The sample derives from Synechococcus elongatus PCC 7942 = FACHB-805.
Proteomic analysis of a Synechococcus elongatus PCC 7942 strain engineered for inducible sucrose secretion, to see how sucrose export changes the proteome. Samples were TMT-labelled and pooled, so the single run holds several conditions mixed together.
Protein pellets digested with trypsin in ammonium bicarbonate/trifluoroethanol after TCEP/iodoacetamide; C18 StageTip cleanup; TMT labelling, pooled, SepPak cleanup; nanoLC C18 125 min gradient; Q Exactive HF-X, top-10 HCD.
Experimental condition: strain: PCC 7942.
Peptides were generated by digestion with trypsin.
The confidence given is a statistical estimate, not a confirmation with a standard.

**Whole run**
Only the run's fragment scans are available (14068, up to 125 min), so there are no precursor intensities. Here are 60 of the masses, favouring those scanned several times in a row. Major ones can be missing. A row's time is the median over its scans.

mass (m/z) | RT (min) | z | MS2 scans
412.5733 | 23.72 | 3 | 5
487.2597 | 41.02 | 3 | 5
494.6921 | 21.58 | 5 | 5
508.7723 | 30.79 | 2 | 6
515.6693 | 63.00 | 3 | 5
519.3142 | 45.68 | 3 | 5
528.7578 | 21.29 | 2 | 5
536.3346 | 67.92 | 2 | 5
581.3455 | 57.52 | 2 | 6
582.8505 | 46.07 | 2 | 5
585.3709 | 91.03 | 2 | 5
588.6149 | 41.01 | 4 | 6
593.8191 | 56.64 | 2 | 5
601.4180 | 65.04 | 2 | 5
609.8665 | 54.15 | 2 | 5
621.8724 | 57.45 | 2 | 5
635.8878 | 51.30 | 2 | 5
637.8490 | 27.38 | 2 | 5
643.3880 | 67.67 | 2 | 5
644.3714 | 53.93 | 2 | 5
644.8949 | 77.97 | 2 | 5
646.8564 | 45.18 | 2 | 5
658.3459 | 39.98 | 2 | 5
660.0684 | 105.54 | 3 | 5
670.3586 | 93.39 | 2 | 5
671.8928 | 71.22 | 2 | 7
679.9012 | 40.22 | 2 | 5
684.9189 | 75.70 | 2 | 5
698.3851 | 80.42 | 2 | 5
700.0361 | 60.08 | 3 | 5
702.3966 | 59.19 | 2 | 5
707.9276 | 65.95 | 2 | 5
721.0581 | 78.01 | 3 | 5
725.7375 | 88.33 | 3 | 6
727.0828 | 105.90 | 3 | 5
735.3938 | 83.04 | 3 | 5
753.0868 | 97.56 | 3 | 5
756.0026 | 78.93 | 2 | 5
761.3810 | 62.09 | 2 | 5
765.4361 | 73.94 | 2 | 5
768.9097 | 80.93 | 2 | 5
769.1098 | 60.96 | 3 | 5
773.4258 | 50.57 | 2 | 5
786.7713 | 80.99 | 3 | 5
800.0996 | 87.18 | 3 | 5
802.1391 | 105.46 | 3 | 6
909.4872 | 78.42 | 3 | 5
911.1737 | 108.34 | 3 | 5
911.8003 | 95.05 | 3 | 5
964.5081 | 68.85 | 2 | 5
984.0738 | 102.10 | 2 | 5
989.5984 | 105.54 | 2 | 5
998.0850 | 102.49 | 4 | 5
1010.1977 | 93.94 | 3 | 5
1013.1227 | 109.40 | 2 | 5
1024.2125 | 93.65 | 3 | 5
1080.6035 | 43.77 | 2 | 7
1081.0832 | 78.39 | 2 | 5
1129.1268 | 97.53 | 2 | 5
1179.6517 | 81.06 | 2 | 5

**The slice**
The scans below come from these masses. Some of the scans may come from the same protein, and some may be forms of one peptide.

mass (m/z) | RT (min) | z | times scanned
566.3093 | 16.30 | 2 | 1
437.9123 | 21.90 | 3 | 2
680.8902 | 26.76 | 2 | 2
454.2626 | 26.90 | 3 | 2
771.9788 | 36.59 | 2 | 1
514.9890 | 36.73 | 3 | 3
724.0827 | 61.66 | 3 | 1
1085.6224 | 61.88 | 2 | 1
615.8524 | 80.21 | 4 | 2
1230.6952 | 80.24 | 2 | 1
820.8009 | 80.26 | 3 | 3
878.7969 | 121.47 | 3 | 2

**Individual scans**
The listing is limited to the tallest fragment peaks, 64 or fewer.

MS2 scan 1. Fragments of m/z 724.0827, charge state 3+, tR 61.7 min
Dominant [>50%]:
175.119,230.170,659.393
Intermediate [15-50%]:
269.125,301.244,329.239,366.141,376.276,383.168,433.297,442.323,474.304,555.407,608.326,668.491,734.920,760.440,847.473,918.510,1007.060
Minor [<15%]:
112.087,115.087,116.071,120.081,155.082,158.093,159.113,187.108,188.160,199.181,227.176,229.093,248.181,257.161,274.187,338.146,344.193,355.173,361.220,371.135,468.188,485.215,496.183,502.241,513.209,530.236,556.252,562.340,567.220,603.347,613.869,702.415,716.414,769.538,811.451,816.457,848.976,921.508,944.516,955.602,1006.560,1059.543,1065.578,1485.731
Peak labels:
| m/z | ion |
|---|---|
| 175.119 | y(1)+ +R |
| 274.187 | y(2)+ +V |
| 361.220 | y(3)+ +S |
| 474.304 | y(4)+ +L |
| 603.347 | y(5)+ +E |
| 702.415 | y(6)+ +V |
| 816.457 | y(7)+ +N |
| 944.516 | y(8)+ +Q |
| 1059.543 | y(9)+ +D |
| 608.326 | y(10)++ +R |
| 921.508 | y(16)++ |
| 329.239 | b(1)+ +[+229.1629]-V |
| 442.323 | b(2)+ +L |
| 555.407 | b(3)+ +L |
| 668.491 | b(4)+ +I |
| 769.538 | b(5)+ +T |
| 955.602 | b(7)+ +AD |
| 613.869 | b(9)++ +RD |
| 734.920 | b(11)++ +QN |
| 848.976 | b(13)++ +VE |
| 158.093 | y(1)-NH3+ |
| 257.161 | y(2)-NH3+ |
| 344.193 | y(3)-NH3+ |
| 1485.731 | y(13)-NH3+ |
| 301.244 | a(1)+ |
| 112.087 | R-NH3 immonium |
| 230.170 | intact tag |
First choice: [+229.1629]-VLLITADRDQNVELSVR
Probability correct: 99%
From: Large ribosomal subunit protein uL4 (rplD, Q31L08)

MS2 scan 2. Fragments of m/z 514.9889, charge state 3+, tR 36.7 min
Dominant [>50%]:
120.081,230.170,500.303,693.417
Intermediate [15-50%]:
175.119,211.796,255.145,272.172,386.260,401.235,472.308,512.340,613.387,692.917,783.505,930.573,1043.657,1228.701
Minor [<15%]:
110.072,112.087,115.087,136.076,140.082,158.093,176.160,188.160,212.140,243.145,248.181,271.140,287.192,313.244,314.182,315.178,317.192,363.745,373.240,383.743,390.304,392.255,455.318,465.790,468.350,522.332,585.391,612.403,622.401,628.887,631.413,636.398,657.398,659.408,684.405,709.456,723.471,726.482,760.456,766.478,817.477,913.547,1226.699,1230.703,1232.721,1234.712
Peak labels:
| m/z | ion |
|---|---|
| 175.119 | y(1)+ +R |
| 272.172 | y(2)+ +P |
| 726.482 | y(4)+ +PK[+229.1629] |
| 363.745 | y(4)++ |
| 783.505 | y(5)+ +G |
| 392.255 | y(5)++ |
| 930.573 | y(6)+ +F |
| 465.790 | y(6)++ |
| 1043.657 | y(7)+ +I |
| 522.332 | y(7)++ |
| 628.887 | y(10)++ +GGV |
| 287.192 | b(1)+ +[+229.1629]-G |
| 401.235 | b(3)+ +GG |
| 500.303 | b(4)+ +V |
| 613.387 | b(5)+ +I |
| 760.456 | b(6)+ +F |
| 817.477 | b(7)+ +G |
| 636.398 | b(9)++ +PK[+229.1629] |
| 158.093 | y(1)-NH3+ |
| 255.145 | y(2)-NH3+ |
| 612.403 | y(3)-NH3+ |
| 709.456 | y(4)-NH3+ |
| 766.478 | y(5)-NH3+ |
| 383.743 | y(5)-NH3++ |
| 913.547 | y(6)-NH3+ |
| 373.240 | a(3)+ |
| 472.308 | a(4)+ |
| 585.391 | a(5)+ |
| 455.318 | internal PK[+229.1629] |
| 512.340 | internal GPK[+229.1629] |
| 659.408 | internal FGPK[+229.1629] |
| 112.087 | R-NH3 immonium |
| 120.081 | F immonium |
| 230.170 | intact tag |
First choice: [+229.1629]-GGGVIFGPK[+229.1629]PR
Probability correct: 99%
From: Large ribosomal subunit protein uL4 (rplD, Q31L08)

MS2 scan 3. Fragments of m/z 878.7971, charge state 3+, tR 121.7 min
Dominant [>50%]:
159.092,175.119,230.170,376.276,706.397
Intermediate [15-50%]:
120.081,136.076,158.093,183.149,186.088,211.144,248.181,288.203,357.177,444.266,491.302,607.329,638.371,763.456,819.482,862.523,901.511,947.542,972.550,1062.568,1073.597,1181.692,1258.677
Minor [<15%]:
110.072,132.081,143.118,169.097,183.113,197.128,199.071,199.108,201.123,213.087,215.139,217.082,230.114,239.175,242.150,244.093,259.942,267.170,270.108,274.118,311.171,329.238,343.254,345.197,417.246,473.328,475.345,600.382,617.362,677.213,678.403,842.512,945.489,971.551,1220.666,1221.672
Peak labels:
| m/z | ion |
|---|---|
| 175.119 | y(1)+ +R |
| 288.203 | y(2)+ +L |
| 417.246 | y(3)+ +E |
| 617.362 | y(5)+ +TV |
| 901.511 | y(8)+ +GNI |
| 972.550 | y(9)+ +A |
| 1073.597 | y(10)+ +T |
| 1258.677 | y(12)+ +GQ |
| 329.238 | b(1)+ +[+229.1629]-V |
| 444.266 | b(2)+ +D |
| 607.329 | b(3)+ +Y |
| 706.397 | b(4)+ +V |
| 819.482 | b(5)+ +I |
| 947.542 | b(6)+ +Q |
| 1062.568 | b(7)+ +D |
| 158.093 | y(1)-NH3+ |
| 678.403 | a(4)+ |
| 183.113 | internal TV-H2O |
| 186.088 | internal QG |
| 197.128 | internal IT-H2O |
| 201.123 | internal TV |
| 215.139 | internal IT |
| 230.114 | internal QT |
| 242.150 | internal IQ |
| 244.093 | internal QD |
| 357.177 | internal IQD |
| 136.076 | Y immonium |
| 159.092 | W immonium |
| 230.170 | intact tag |
First choice: [+229.1629]-VDYVIQDWQGQTAGNITVELR
Probability correct: 99%
From: Large ribosomal subunit protein uL4 (rplD, Q31L08)

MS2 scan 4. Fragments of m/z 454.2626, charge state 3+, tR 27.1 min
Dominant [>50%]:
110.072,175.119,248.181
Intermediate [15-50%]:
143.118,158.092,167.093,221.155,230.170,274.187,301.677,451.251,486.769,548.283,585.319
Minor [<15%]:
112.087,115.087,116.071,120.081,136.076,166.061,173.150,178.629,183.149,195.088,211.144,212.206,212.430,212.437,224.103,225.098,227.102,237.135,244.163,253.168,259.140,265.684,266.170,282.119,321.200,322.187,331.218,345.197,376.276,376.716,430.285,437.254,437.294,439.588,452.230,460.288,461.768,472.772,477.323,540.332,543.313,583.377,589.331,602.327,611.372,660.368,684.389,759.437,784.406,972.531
Peak labels:
| m/z | ion |
|---|---|
| 175.119 | y(1)+ +R |
| 460.288 | y(4)+ +ALT |
| 589.331 | y(5)+ +E |
| 660.368 | y(6)+ +A |
| 759.437 | y(7)+ +V |
| 331.218 | b(1)+ +[+229.1629]-T |
| 244.163 | b(2)++ +R |
| 301.677 | b(3)++ +D |
| 451.251 | b(6)++ +VAE |
| 972.531 | b(7)+ +A |
| 486.769 | b(7)++ |
| 543.313 | b(8)++ +L |
| 158.092 | y(1)-NH3+ |
| 259.140 | y(2)-NH3+ |
| 585.319 | b(3)-NH3+ |
| 684.389 | b(4)-NH3+ |
| 112.087 | R-NH3 immonium |
| 230.170 | intact tag |
First choice: [+229.1629]-TRDVAEALTR
Probability correct: 99%
From: Large ribosomal subunit protein uL4 (rplD, Q31L08)

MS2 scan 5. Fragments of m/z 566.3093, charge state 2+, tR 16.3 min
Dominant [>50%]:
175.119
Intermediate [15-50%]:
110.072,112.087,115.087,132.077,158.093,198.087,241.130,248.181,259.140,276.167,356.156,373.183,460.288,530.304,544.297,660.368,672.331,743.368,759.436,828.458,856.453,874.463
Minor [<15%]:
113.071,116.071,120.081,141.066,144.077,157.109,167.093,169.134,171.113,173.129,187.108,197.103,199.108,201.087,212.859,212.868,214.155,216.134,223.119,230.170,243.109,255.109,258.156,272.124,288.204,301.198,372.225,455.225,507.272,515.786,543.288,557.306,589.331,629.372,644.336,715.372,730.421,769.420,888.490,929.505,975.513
Relative to scan 4, this peptide measures about 229.16 Da lighter. Recurring here: scan 4's y(1)+, y(4)+, y(5)+, y(6)+ and y(7)+. Moved by the same mass: that scan's b(7)+ to 743.368.
Peak labels:
| m/z | ion |
|---|---|
| 175.119 | y(1)+ +R |
| 276.167 | y(2)+ +T |
| 460.288 | y(4)+ +AL |
| 589.331 | y(5)+ +E |
| 660.368 | y(6)+ +A |
| 759.436 | y(7)+ +V |
| 874.463 | y(8)+ +D |
| 515.786 | y(9)++ +R |
| 258.156 | b(2)+ +TR |
| 373.183 | b(3)+ +D |
| 543.288 | b(5)+ +VA |
| 672.331 | b(6)+ +E |
| 743.368 | b(7)+ +A |
| 856.453 | b(8)+ +L |
| 157.109 | y(1)-H2O+ |
| 158.093 | y(1)-NH3+ |
| 259.140 | y(2)-NH3+ |
| 372.225 | y(3)-NH3+ |
| 507.272 | y(9)-NH3++ |
| 241.130 | b(2)-NH3+ |
| 356.156 | b(3)-NH3+ |
| 455.225 | b(4)-NH3+ |
| 644.336 | a(6)+ |
| 715.372 | a(7)+ |
| 828.458 | a(8)+ |
| 557.306 | parent-H2O++ |
| 171.113 | internal VA |
| 201.087 | internal AE |
| 272.124 | internal AEA |
| 112.087 | R-NH3 immonium |
First choice: TRDVAEALTR
Probability correct: 99%
From: Large ribosomal subunit protein uL4 (rplD, Q31L08)

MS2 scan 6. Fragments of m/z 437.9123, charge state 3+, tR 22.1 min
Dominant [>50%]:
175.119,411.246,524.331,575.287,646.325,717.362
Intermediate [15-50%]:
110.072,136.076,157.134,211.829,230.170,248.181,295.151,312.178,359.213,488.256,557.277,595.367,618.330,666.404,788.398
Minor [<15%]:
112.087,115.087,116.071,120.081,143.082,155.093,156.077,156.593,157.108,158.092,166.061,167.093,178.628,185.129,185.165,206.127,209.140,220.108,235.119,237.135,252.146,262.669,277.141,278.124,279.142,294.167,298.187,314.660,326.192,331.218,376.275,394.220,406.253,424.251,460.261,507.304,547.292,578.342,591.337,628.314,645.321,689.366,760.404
Peak labels:
| m/z | ion |
|---|---|
| 175.119 | y(1)+ +R |
| 312.178 | y(2)+ +H |
| 156.593 | y(2)++ |
| 411.246 | y(3)+ +V |
| 206.127 | y(3)++ |
| 524.331 | y(4)+ +I |
| 262.669 | y(4)++ |
| 595.367 | y(5)+ +A |
| 298.187 | y(5)++ |
| 666.404 | y(6)+ +A |
| 359.213 | b(1)+ +[+229.1629]-E |
| 488.256 | b(2)+ +E |
| 575.287 | b(3)+ +S |
| 646.325 | b(4)+ +A |
| 717.362 | b(5)+ +A |
| 788.398 | b(6)+ +A |
| 157.108 | y(1)-H2O+ |
| 158.092 | y(1)-NH3+ |
| 294.167 | y(2)-H2O+ |
| 295.151 | y(2)-NH3+ |
| 394.220 | y(3)-NH3+ |
| 507.304 | y(4)-NH3+ |
| 578.342 | y(5)-NH3+ |
| 557.277 | b(3)-H2O+ |
| 628.314 | b(4)-H2O+ |
| 331.218 | a(1)+ |
| 460.261 | a(2)+ |
| 547.292 | a(3)+ |
| 618.330 | a(4)+ |
| 689.366 | a(5)+ |
| 760.404 | a(6)+ |
| 115.087 | internal AA-CO |
| 143.082 | internal AA |
| 157.134 | internal AI-CO |
| 185.129 | internal AI |
| 209.140 | internal VH-CO |
| 237.135 | internal VH |
| 110.072 | H immonium |
| 112.087 | R-NH3 immonium |
| 230.170 | intact tag |
First choice: [+229.1629]-EESAAAIVHR
Probability correct: 99%
From: Large ribosomal subunit protein uL4 (rplD, Q31L08)

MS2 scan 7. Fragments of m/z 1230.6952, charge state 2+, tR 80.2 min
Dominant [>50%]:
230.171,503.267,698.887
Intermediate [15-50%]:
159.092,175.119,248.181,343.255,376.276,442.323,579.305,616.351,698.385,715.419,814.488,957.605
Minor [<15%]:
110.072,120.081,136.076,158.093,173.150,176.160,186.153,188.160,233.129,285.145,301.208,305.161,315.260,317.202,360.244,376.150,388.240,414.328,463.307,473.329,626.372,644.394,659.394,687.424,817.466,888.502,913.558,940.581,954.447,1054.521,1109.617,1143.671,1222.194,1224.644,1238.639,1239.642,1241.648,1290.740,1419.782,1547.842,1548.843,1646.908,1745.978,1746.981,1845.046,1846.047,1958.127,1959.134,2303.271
Peak labels:
| m/z | ion |
|---|---|
| 376.276 | y(1)+ +K[+229.1629] |
| 473.329 | y(2)+ +P |
| 957.605 | y(6)+ |
| 1143.671 | y(8)+ +AD |
| 1290.740 | y(9)+ +F |
| 1419.782 | y(10)+ +E |
| 1547.842 | y(11)+ +Q |
| 1646.908 | y(12)+ +V |
| 1745.978 | y(13)+ +V |
| 1845.046 | y(14)+ +V |
| 1958.127 | y(15)+ +L |
| 317.202 | b(1)+ +[+229.1629]-S |
| 388.240 | b(2)+ +A |
| 503.267 | b(3)+ +D |
| 616.351 | b(4)+ +L |
| 715.419 | b(5)+ +V |
| 814.488 | b(6)+ +V |
| 913.558 | b(7)+ +V |
| 940.581 | y(6)-NH3+ |
| 360.244 | a(2)+ |
| 687.424 | a(5)+ |
| 1222.194 | parent-NH3++ |
| 120.081 | F immonium |
| 230.171 | intact tag |
| 1548.843 | y(11)+ M+1 |
| 1746.981 | y(13)+ M+1 |
| 1846.047 | y(14)+ M+1 |
| 1959.134 | y(15)+ M+1 |
First choice: [+229.1629]-SADLVVVQEFADQISRPK[+229.1629]
Probability correct: 99%
From: Large ribosomal subunit protein uL4 (rplD, Q31L08)

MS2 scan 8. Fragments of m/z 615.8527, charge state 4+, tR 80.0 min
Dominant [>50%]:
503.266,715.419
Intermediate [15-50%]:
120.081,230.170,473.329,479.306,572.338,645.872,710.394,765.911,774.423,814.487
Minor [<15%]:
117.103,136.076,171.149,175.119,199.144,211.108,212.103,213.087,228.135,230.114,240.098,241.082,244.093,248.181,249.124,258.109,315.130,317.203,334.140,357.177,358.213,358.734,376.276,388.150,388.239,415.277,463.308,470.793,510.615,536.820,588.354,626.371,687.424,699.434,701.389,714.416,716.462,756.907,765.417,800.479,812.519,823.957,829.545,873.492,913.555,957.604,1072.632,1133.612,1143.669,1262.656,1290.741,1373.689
The same neutral mass as scan 7, at another charge and at about the same time. The peaks in common include that scan's b(5)+, b(6)+, b(7)+, y(1)+, y(2)+, y(6)+, y(8)+ and y(9)+.
Peak labels:
| m/z | ion |
|---|---|
| 376.276 | y(1)+ +K[+229.1629] |
| 473.329 | y(2)+ +P |
| 716.462 | y(4)+ +SR |
| 358.734 | y(4)++ |
| 829.545 | y(5)+ +I |
| 415.277 | y(5)++ |
| 957.604 | y(6)+ +Q |
| 479.306 | y(6)++ |
| 1072.632 | y(7)+ +D |
| 536.820 | y(7)++ |
| 358.213 | y(7)+++ |
| 1143.669 | y(8)+ +A |
| 572.338 | y(8)++ |
| 1290.741 | y(9)+ +F |
| 645.872 | y(9)++ |
| 710.394 | y(10)++ +E |
| 774.423 | y(11)++ +Q |
| 823.957 | y(12)++ +V |
| 873.492 | y(13)++ +V |
| 317.203 | b(1)+ +[+229.1629]-S |
| 388.239 | b(2)+ +A |
| 503.266 | b(3)+ +D |
| 715.419 | b(5)+ +LV |
| 814.487 | b(6)+ +V |
| 913.555 | b(7)+ +V |
| 699.434 | y(4)-NH3+ |
| 812.519 | y(5)-NH3+ |
| 470.793 | y(6)-NH3++ |
| 701.389 | y(10)-H2O++ |
| 765.417 | y(11)-H2O++ |
| 765.911 | y(11)-NH3++ |
| 687.424 | a(5)+ |
| 171.149 | internal VV-CO |
| 199.144 | internal VV |
| 228.135 | internal VQ |
| 230.114 | internal QE-CO |
| 240.098 | internal QE-H2O |
| 244.093 | internal DQ |
| 258.109 | internal QE |
| 315.130 | internal ADQ |
| 334.140 | internal FAD |
| 357.177 | internal VQE |
| 120.081 | F immonium |
| 230.170 | intact tag |
First choice: [+229.1629]-SADLVVVQEFADQISRPK[+229.1629]
Probability correct: 99%
From: Large ribosomal subunit protein uL4 (rplD, Q31L08)

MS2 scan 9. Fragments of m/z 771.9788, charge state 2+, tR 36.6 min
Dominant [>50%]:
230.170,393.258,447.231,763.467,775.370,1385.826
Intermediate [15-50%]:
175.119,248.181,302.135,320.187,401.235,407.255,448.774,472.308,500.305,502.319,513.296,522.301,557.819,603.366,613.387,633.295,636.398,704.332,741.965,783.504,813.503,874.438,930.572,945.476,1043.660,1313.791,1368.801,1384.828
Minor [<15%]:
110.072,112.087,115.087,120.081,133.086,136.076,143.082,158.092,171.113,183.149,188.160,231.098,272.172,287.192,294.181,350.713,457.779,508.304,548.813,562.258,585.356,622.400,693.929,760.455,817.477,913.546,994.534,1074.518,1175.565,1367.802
Same neutral mass as scan 2, in a different charge state and at about the same time. Recurring here: scan 2's b(6)+, b(7)+, b(9)++, y(1)+, y(2)+, y(5)+, y(6)+ and y(7)+.
Peak labels:
| m/z | ion |
|---|---|
| 175.119 | y(1)+ +R |
| 272.172 | y(2)+ +P |
| 783.504 | y(5)+ +GPK[+229.1629] |
| 930.572 | y(6)+ +F |
| 1043.660 | y(7)+ +I |
| 287.192 | b(1)+ +[+229.1629]-G |
| 401.235 | b(3)+ +GG |
| 500.305 | b(4)+ +V |
| 613.387 | b(5)+ +I |
| 760.455 | b(6)+ +F |
| 817.477 | b(7)+ +G |
| 636.398 | b(9)++ +PK[+229.1629] |
| 158.092 | y(1)-NH3+ |
| 913.546 | y(6)-NH3+ |
| 472.308 | a(4)+ |
| 763.467 | parent-NH3++ |
| 112.087 | R-NH3 immonium |
| 120.081 | F immonium |
| 230.170 | intact tag |
First choice: [+229.1629]-GGGVIFGPK[+229.1629]PR
Probability correct: 99%
From: Large ribosomal subunit protein uL4 (rplD, Q31L08)

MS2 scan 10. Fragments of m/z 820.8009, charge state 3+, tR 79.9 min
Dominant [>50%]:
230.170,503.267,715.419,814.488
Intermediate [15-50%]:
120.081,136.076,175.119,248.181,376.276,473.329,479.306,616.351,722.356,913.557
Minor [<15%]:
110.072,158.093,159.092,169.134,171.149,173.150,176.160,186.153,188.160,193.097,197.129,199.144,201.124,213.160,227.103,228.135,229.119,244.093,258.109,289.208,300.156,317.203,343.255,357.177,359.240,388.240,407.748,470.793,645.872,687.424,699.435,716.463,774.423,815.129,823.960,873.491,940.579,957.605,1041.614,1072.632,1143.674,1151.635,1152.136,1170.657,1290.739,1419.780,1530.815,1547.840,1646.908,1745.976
The same neutral mass as scan 8, in a different charge state and at about the same time. The peaks in common include that scan's y(6)++, y(7)+, y(8)+, y(9)+, y(9)++, y(11)++, y(12)++ and y(13)++.
Peak labels:
| m/z | ion |
|---|---|
| 376.276 | y(1)+ +K[+229.1629] |
| 473.329 | y(2)+ +P |
| 716.463 | y(4)+ +SR |
| 957.605 | y(6)+ +QI |
| 479.306 | y(6)++ |
| 1072.632 | y(7)+ +D |
| 1143.674 | y(8)+ +A |
| 1290.739 | y(9)+ +F |
| 645.872 | y(9)++ |
| 1419.780 | y(10)+ +E |
| 1547.840 | y(11)+ +Q |
| 774.423 | y(11)++ |
| 1646.908 | y(12)+ +V |
| 823.960 | y(12)++ |
| 1745.976 | y(13)+ +V |
| 873.491 | y(13)++ |
| 317.203 | b(1)+ +[+229.1629]-S |
| 388.240 | b(2)+ +A |
| 503.267 | b(3)+ +D |
| 616.351 | b(4)+ +L |
| 715.419 | b(5)+ +V |
| 814.488 | b(6)+ +V |
| 913.557 | b(7)+ +V |
| 1041.614 | b(8)+ +Q |
| 1170.657 | b(9)+ +E |
| 699.435 | y(4)-NH3+ |
| 940.579 | y(6)-NH3+ |
| 470.793 | y(6)-NH3++ |
| 1530.815 | y(11)-NH3+ |
| 289.208 | a(1)+ |
| 687.424 | a(5)+ |
| 815.129 | parent-NH3+++ |
| 171.149 | internal VV-CO |
| 199.144 | internal VV |
| 201.124 | internal IS |
| 213.160 | internal LV |
| 228.135 | internal VQ |
| 229.119 | internal DL |
| 244.093 | internal DQ |
| 258.109 | internal QE |
| 300.156 | internal ADL |
| 357.177 | internal VQE |
| 120.081 | F immonium |
| 230.170 | intact tag |
First choice: [+229.1629]-SADLVVVQEFADQISRPK[+229.1629]
Probability correct: 99%
From: Large ribosomal subunit protein uL4 (rplD, Q31L08)

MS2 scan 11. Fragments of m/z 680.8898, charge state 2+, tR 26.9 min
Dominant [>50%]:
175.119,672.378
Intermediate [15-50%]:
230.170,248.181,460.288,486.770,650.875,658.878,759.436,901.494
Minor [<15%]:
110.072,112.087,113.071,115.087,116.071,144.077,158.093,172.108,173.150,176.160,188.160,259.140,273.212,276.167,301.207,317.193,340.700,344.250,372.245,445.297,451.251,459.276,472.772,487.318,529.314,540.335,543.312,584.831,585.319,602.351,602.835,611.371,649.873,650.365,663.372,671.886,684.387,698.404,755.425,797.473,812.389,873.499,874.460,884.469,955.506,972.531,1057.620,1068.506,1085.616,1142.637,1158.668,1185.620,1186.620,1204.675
Same neutral mass as scan 4, in a different charge state and at about the same time. Shared peaks include scan 4's b(6)++, b(7)+, b(7)++, b(8)++, y(1)+, y(4)+ and y(7)+.
Peak labels:
| m/z | ion |
|---|---|
| 175.119 | y(1)+ +R |
| 276.167 | y(2)+ +T |
| 460.288 | y(4)+ +AL |
| 759.436 | y(7)+ +VAE |
| 874.460 | y(8)+ +D |
| 487.318 | b(2)+ +[+229.1629]-TR |
| 602.351 | b(3)+ +D |
| 901.494 | b(6)+ +VAE |
| 451.251 | b(6)++ |
| 972.531 | b(7)+ +A |
| 486.770 | b(7)++ |
| 1085.616 | b(8)+ +L |
| 543.312 | b(8)++ |
| 158.093 | y(1)-NH3+ |
| 259.140 | y(2)-NH3+ |
| 585.319 | b(3)-NH3+ |
| 684.387 | b(4)-NH3+ |
| 755.425 | b(5)-NH3+ |
| 884.469 | b(6)-NH3+ |
| 955.506 | b(7)-NH3+ |
| 584.831 | b(9)-H2O++ |
| 873.499 | a(6)+ |
| 1057.620 | a(8)+ |
| 671.886 | parent-H2O++ |
| 672.378 | parent-NH3++ |
| 112.087 | R-NH3 immonium |
| 230.170 | intact tag |
First choice: [+229.1629]-TRDVAEALTR
Probability correct: 99%
From: Large ribosomal subunit protein uL4 (rplD, Q31L08)

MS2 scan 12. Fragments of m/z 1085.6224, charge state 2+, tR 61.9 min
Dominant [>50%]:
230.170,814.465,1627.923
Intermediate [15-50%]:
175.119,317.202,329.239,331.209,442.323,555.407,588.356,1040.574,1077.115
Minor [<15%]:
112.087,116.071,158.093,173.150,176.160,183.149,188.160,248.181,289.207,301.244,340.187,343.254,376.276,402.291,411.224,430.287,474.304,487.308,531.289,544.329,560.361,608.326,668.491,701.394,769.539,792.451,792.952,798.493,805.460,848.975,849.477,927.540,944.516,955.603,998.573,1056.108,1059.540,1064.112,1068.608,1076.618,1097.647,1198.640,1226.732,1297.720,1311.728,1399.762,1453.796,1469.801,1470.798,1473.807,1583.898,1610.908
The same neutral mass as scan 1, in a different charge state and at about the same time. The peaks in common include scan 1's b(5)+, b(7)+, b(13)++, y(1)+, y(4)+, y(8)+, y(9)+ and y(10)++.
Peak labels:
| m/z | ion |
|---|---|
| 175.119 | y(1)+ +R |
| 474.304 | y(4)+ +LSV |
| 944.516 | y(8)+ |
| 1059.540 | y(9)+ +D |
| 608.326 | y(10)++ +R |
| 329.239 | b(1)+ +[+229.1629]-V |
| 442.323 | b(2)+ +L |
| 555.407 | b(3)+ +L |
| 668.491 | b(4)+ +I |
| 769.539 | b(5)+ +T |
| 955.603 | b(7)+ +AD |
| 1226.732 | b(9)+ +RD |
| 848.975 | b(13)++ |
| 998.573 | b(16)++ +LSV |
| 158.093 | y(1)-NH3+ |
| 301.244 | a(1)+ |
| 1076.618 | parent-H2O++ |
| 1077.115 | parent-NH3++ |
| 112.087 | R-NH3 immonium |
| 230.170 | intact tag |
| 849.477 | b(13)++ M+1 |
First choice: [+229.1629]-VLLITADRDQNVELSVR
Probability correct: 99%
From: Large ribosomal subunit protein uL4 (rplD, Q31L08)

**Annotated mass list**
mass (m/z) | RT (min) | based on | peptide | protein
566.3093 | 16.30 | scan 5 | TRDVAEALTR | rplD
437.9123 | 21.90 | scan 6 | [+229.1629]-EESAAAIVHR | rplD
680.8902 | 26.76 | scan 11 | [+229.1629]-TRDVAEALTR | rplD
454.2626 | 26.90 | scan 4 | [+229.1629]-TRDVAEALTR | rplD
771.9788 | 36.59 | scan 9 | [+229.1629]-GGGVIFGPK[+229.1629]PR | rplD
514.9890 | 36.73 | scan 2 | [+229.1629]-GGGVIFGPK[+229.1629]PR | rplD
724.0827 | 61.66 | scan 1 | [+229.1629]-VLLITADRDQNVELSVR | rplD
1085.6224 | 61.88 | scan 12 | [+229.1629]-VLLITADRDQNVELSVR | rplD
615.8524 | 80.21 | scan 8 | [+229.1629]-SADLVVVQEFADQISRPK[+229.1629] | rplD
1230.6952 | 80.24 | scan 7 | [+229.1629]-SADLVVVQEFADQISRPK[+229.1629] | rplD
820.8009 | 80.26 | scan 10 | [+229.1629]-SADLVVVQEFADQISRPK[+229.1629] | rplD
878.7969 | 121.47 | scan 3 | [+229.1629]-VDYVIQDWQGQTAGNITVELR | rplD

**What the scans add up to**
- Scans 1, 2, 3, 4, 5, 6, 7, 8, 9, 10, 11 and 12: 6 peptides of Large ribosomal subunit protein uL4 (rplD, Q31L08). These scans cover residues 2-22, 26-35, 85-95, 118-145 and 154-170 of its 210 residues.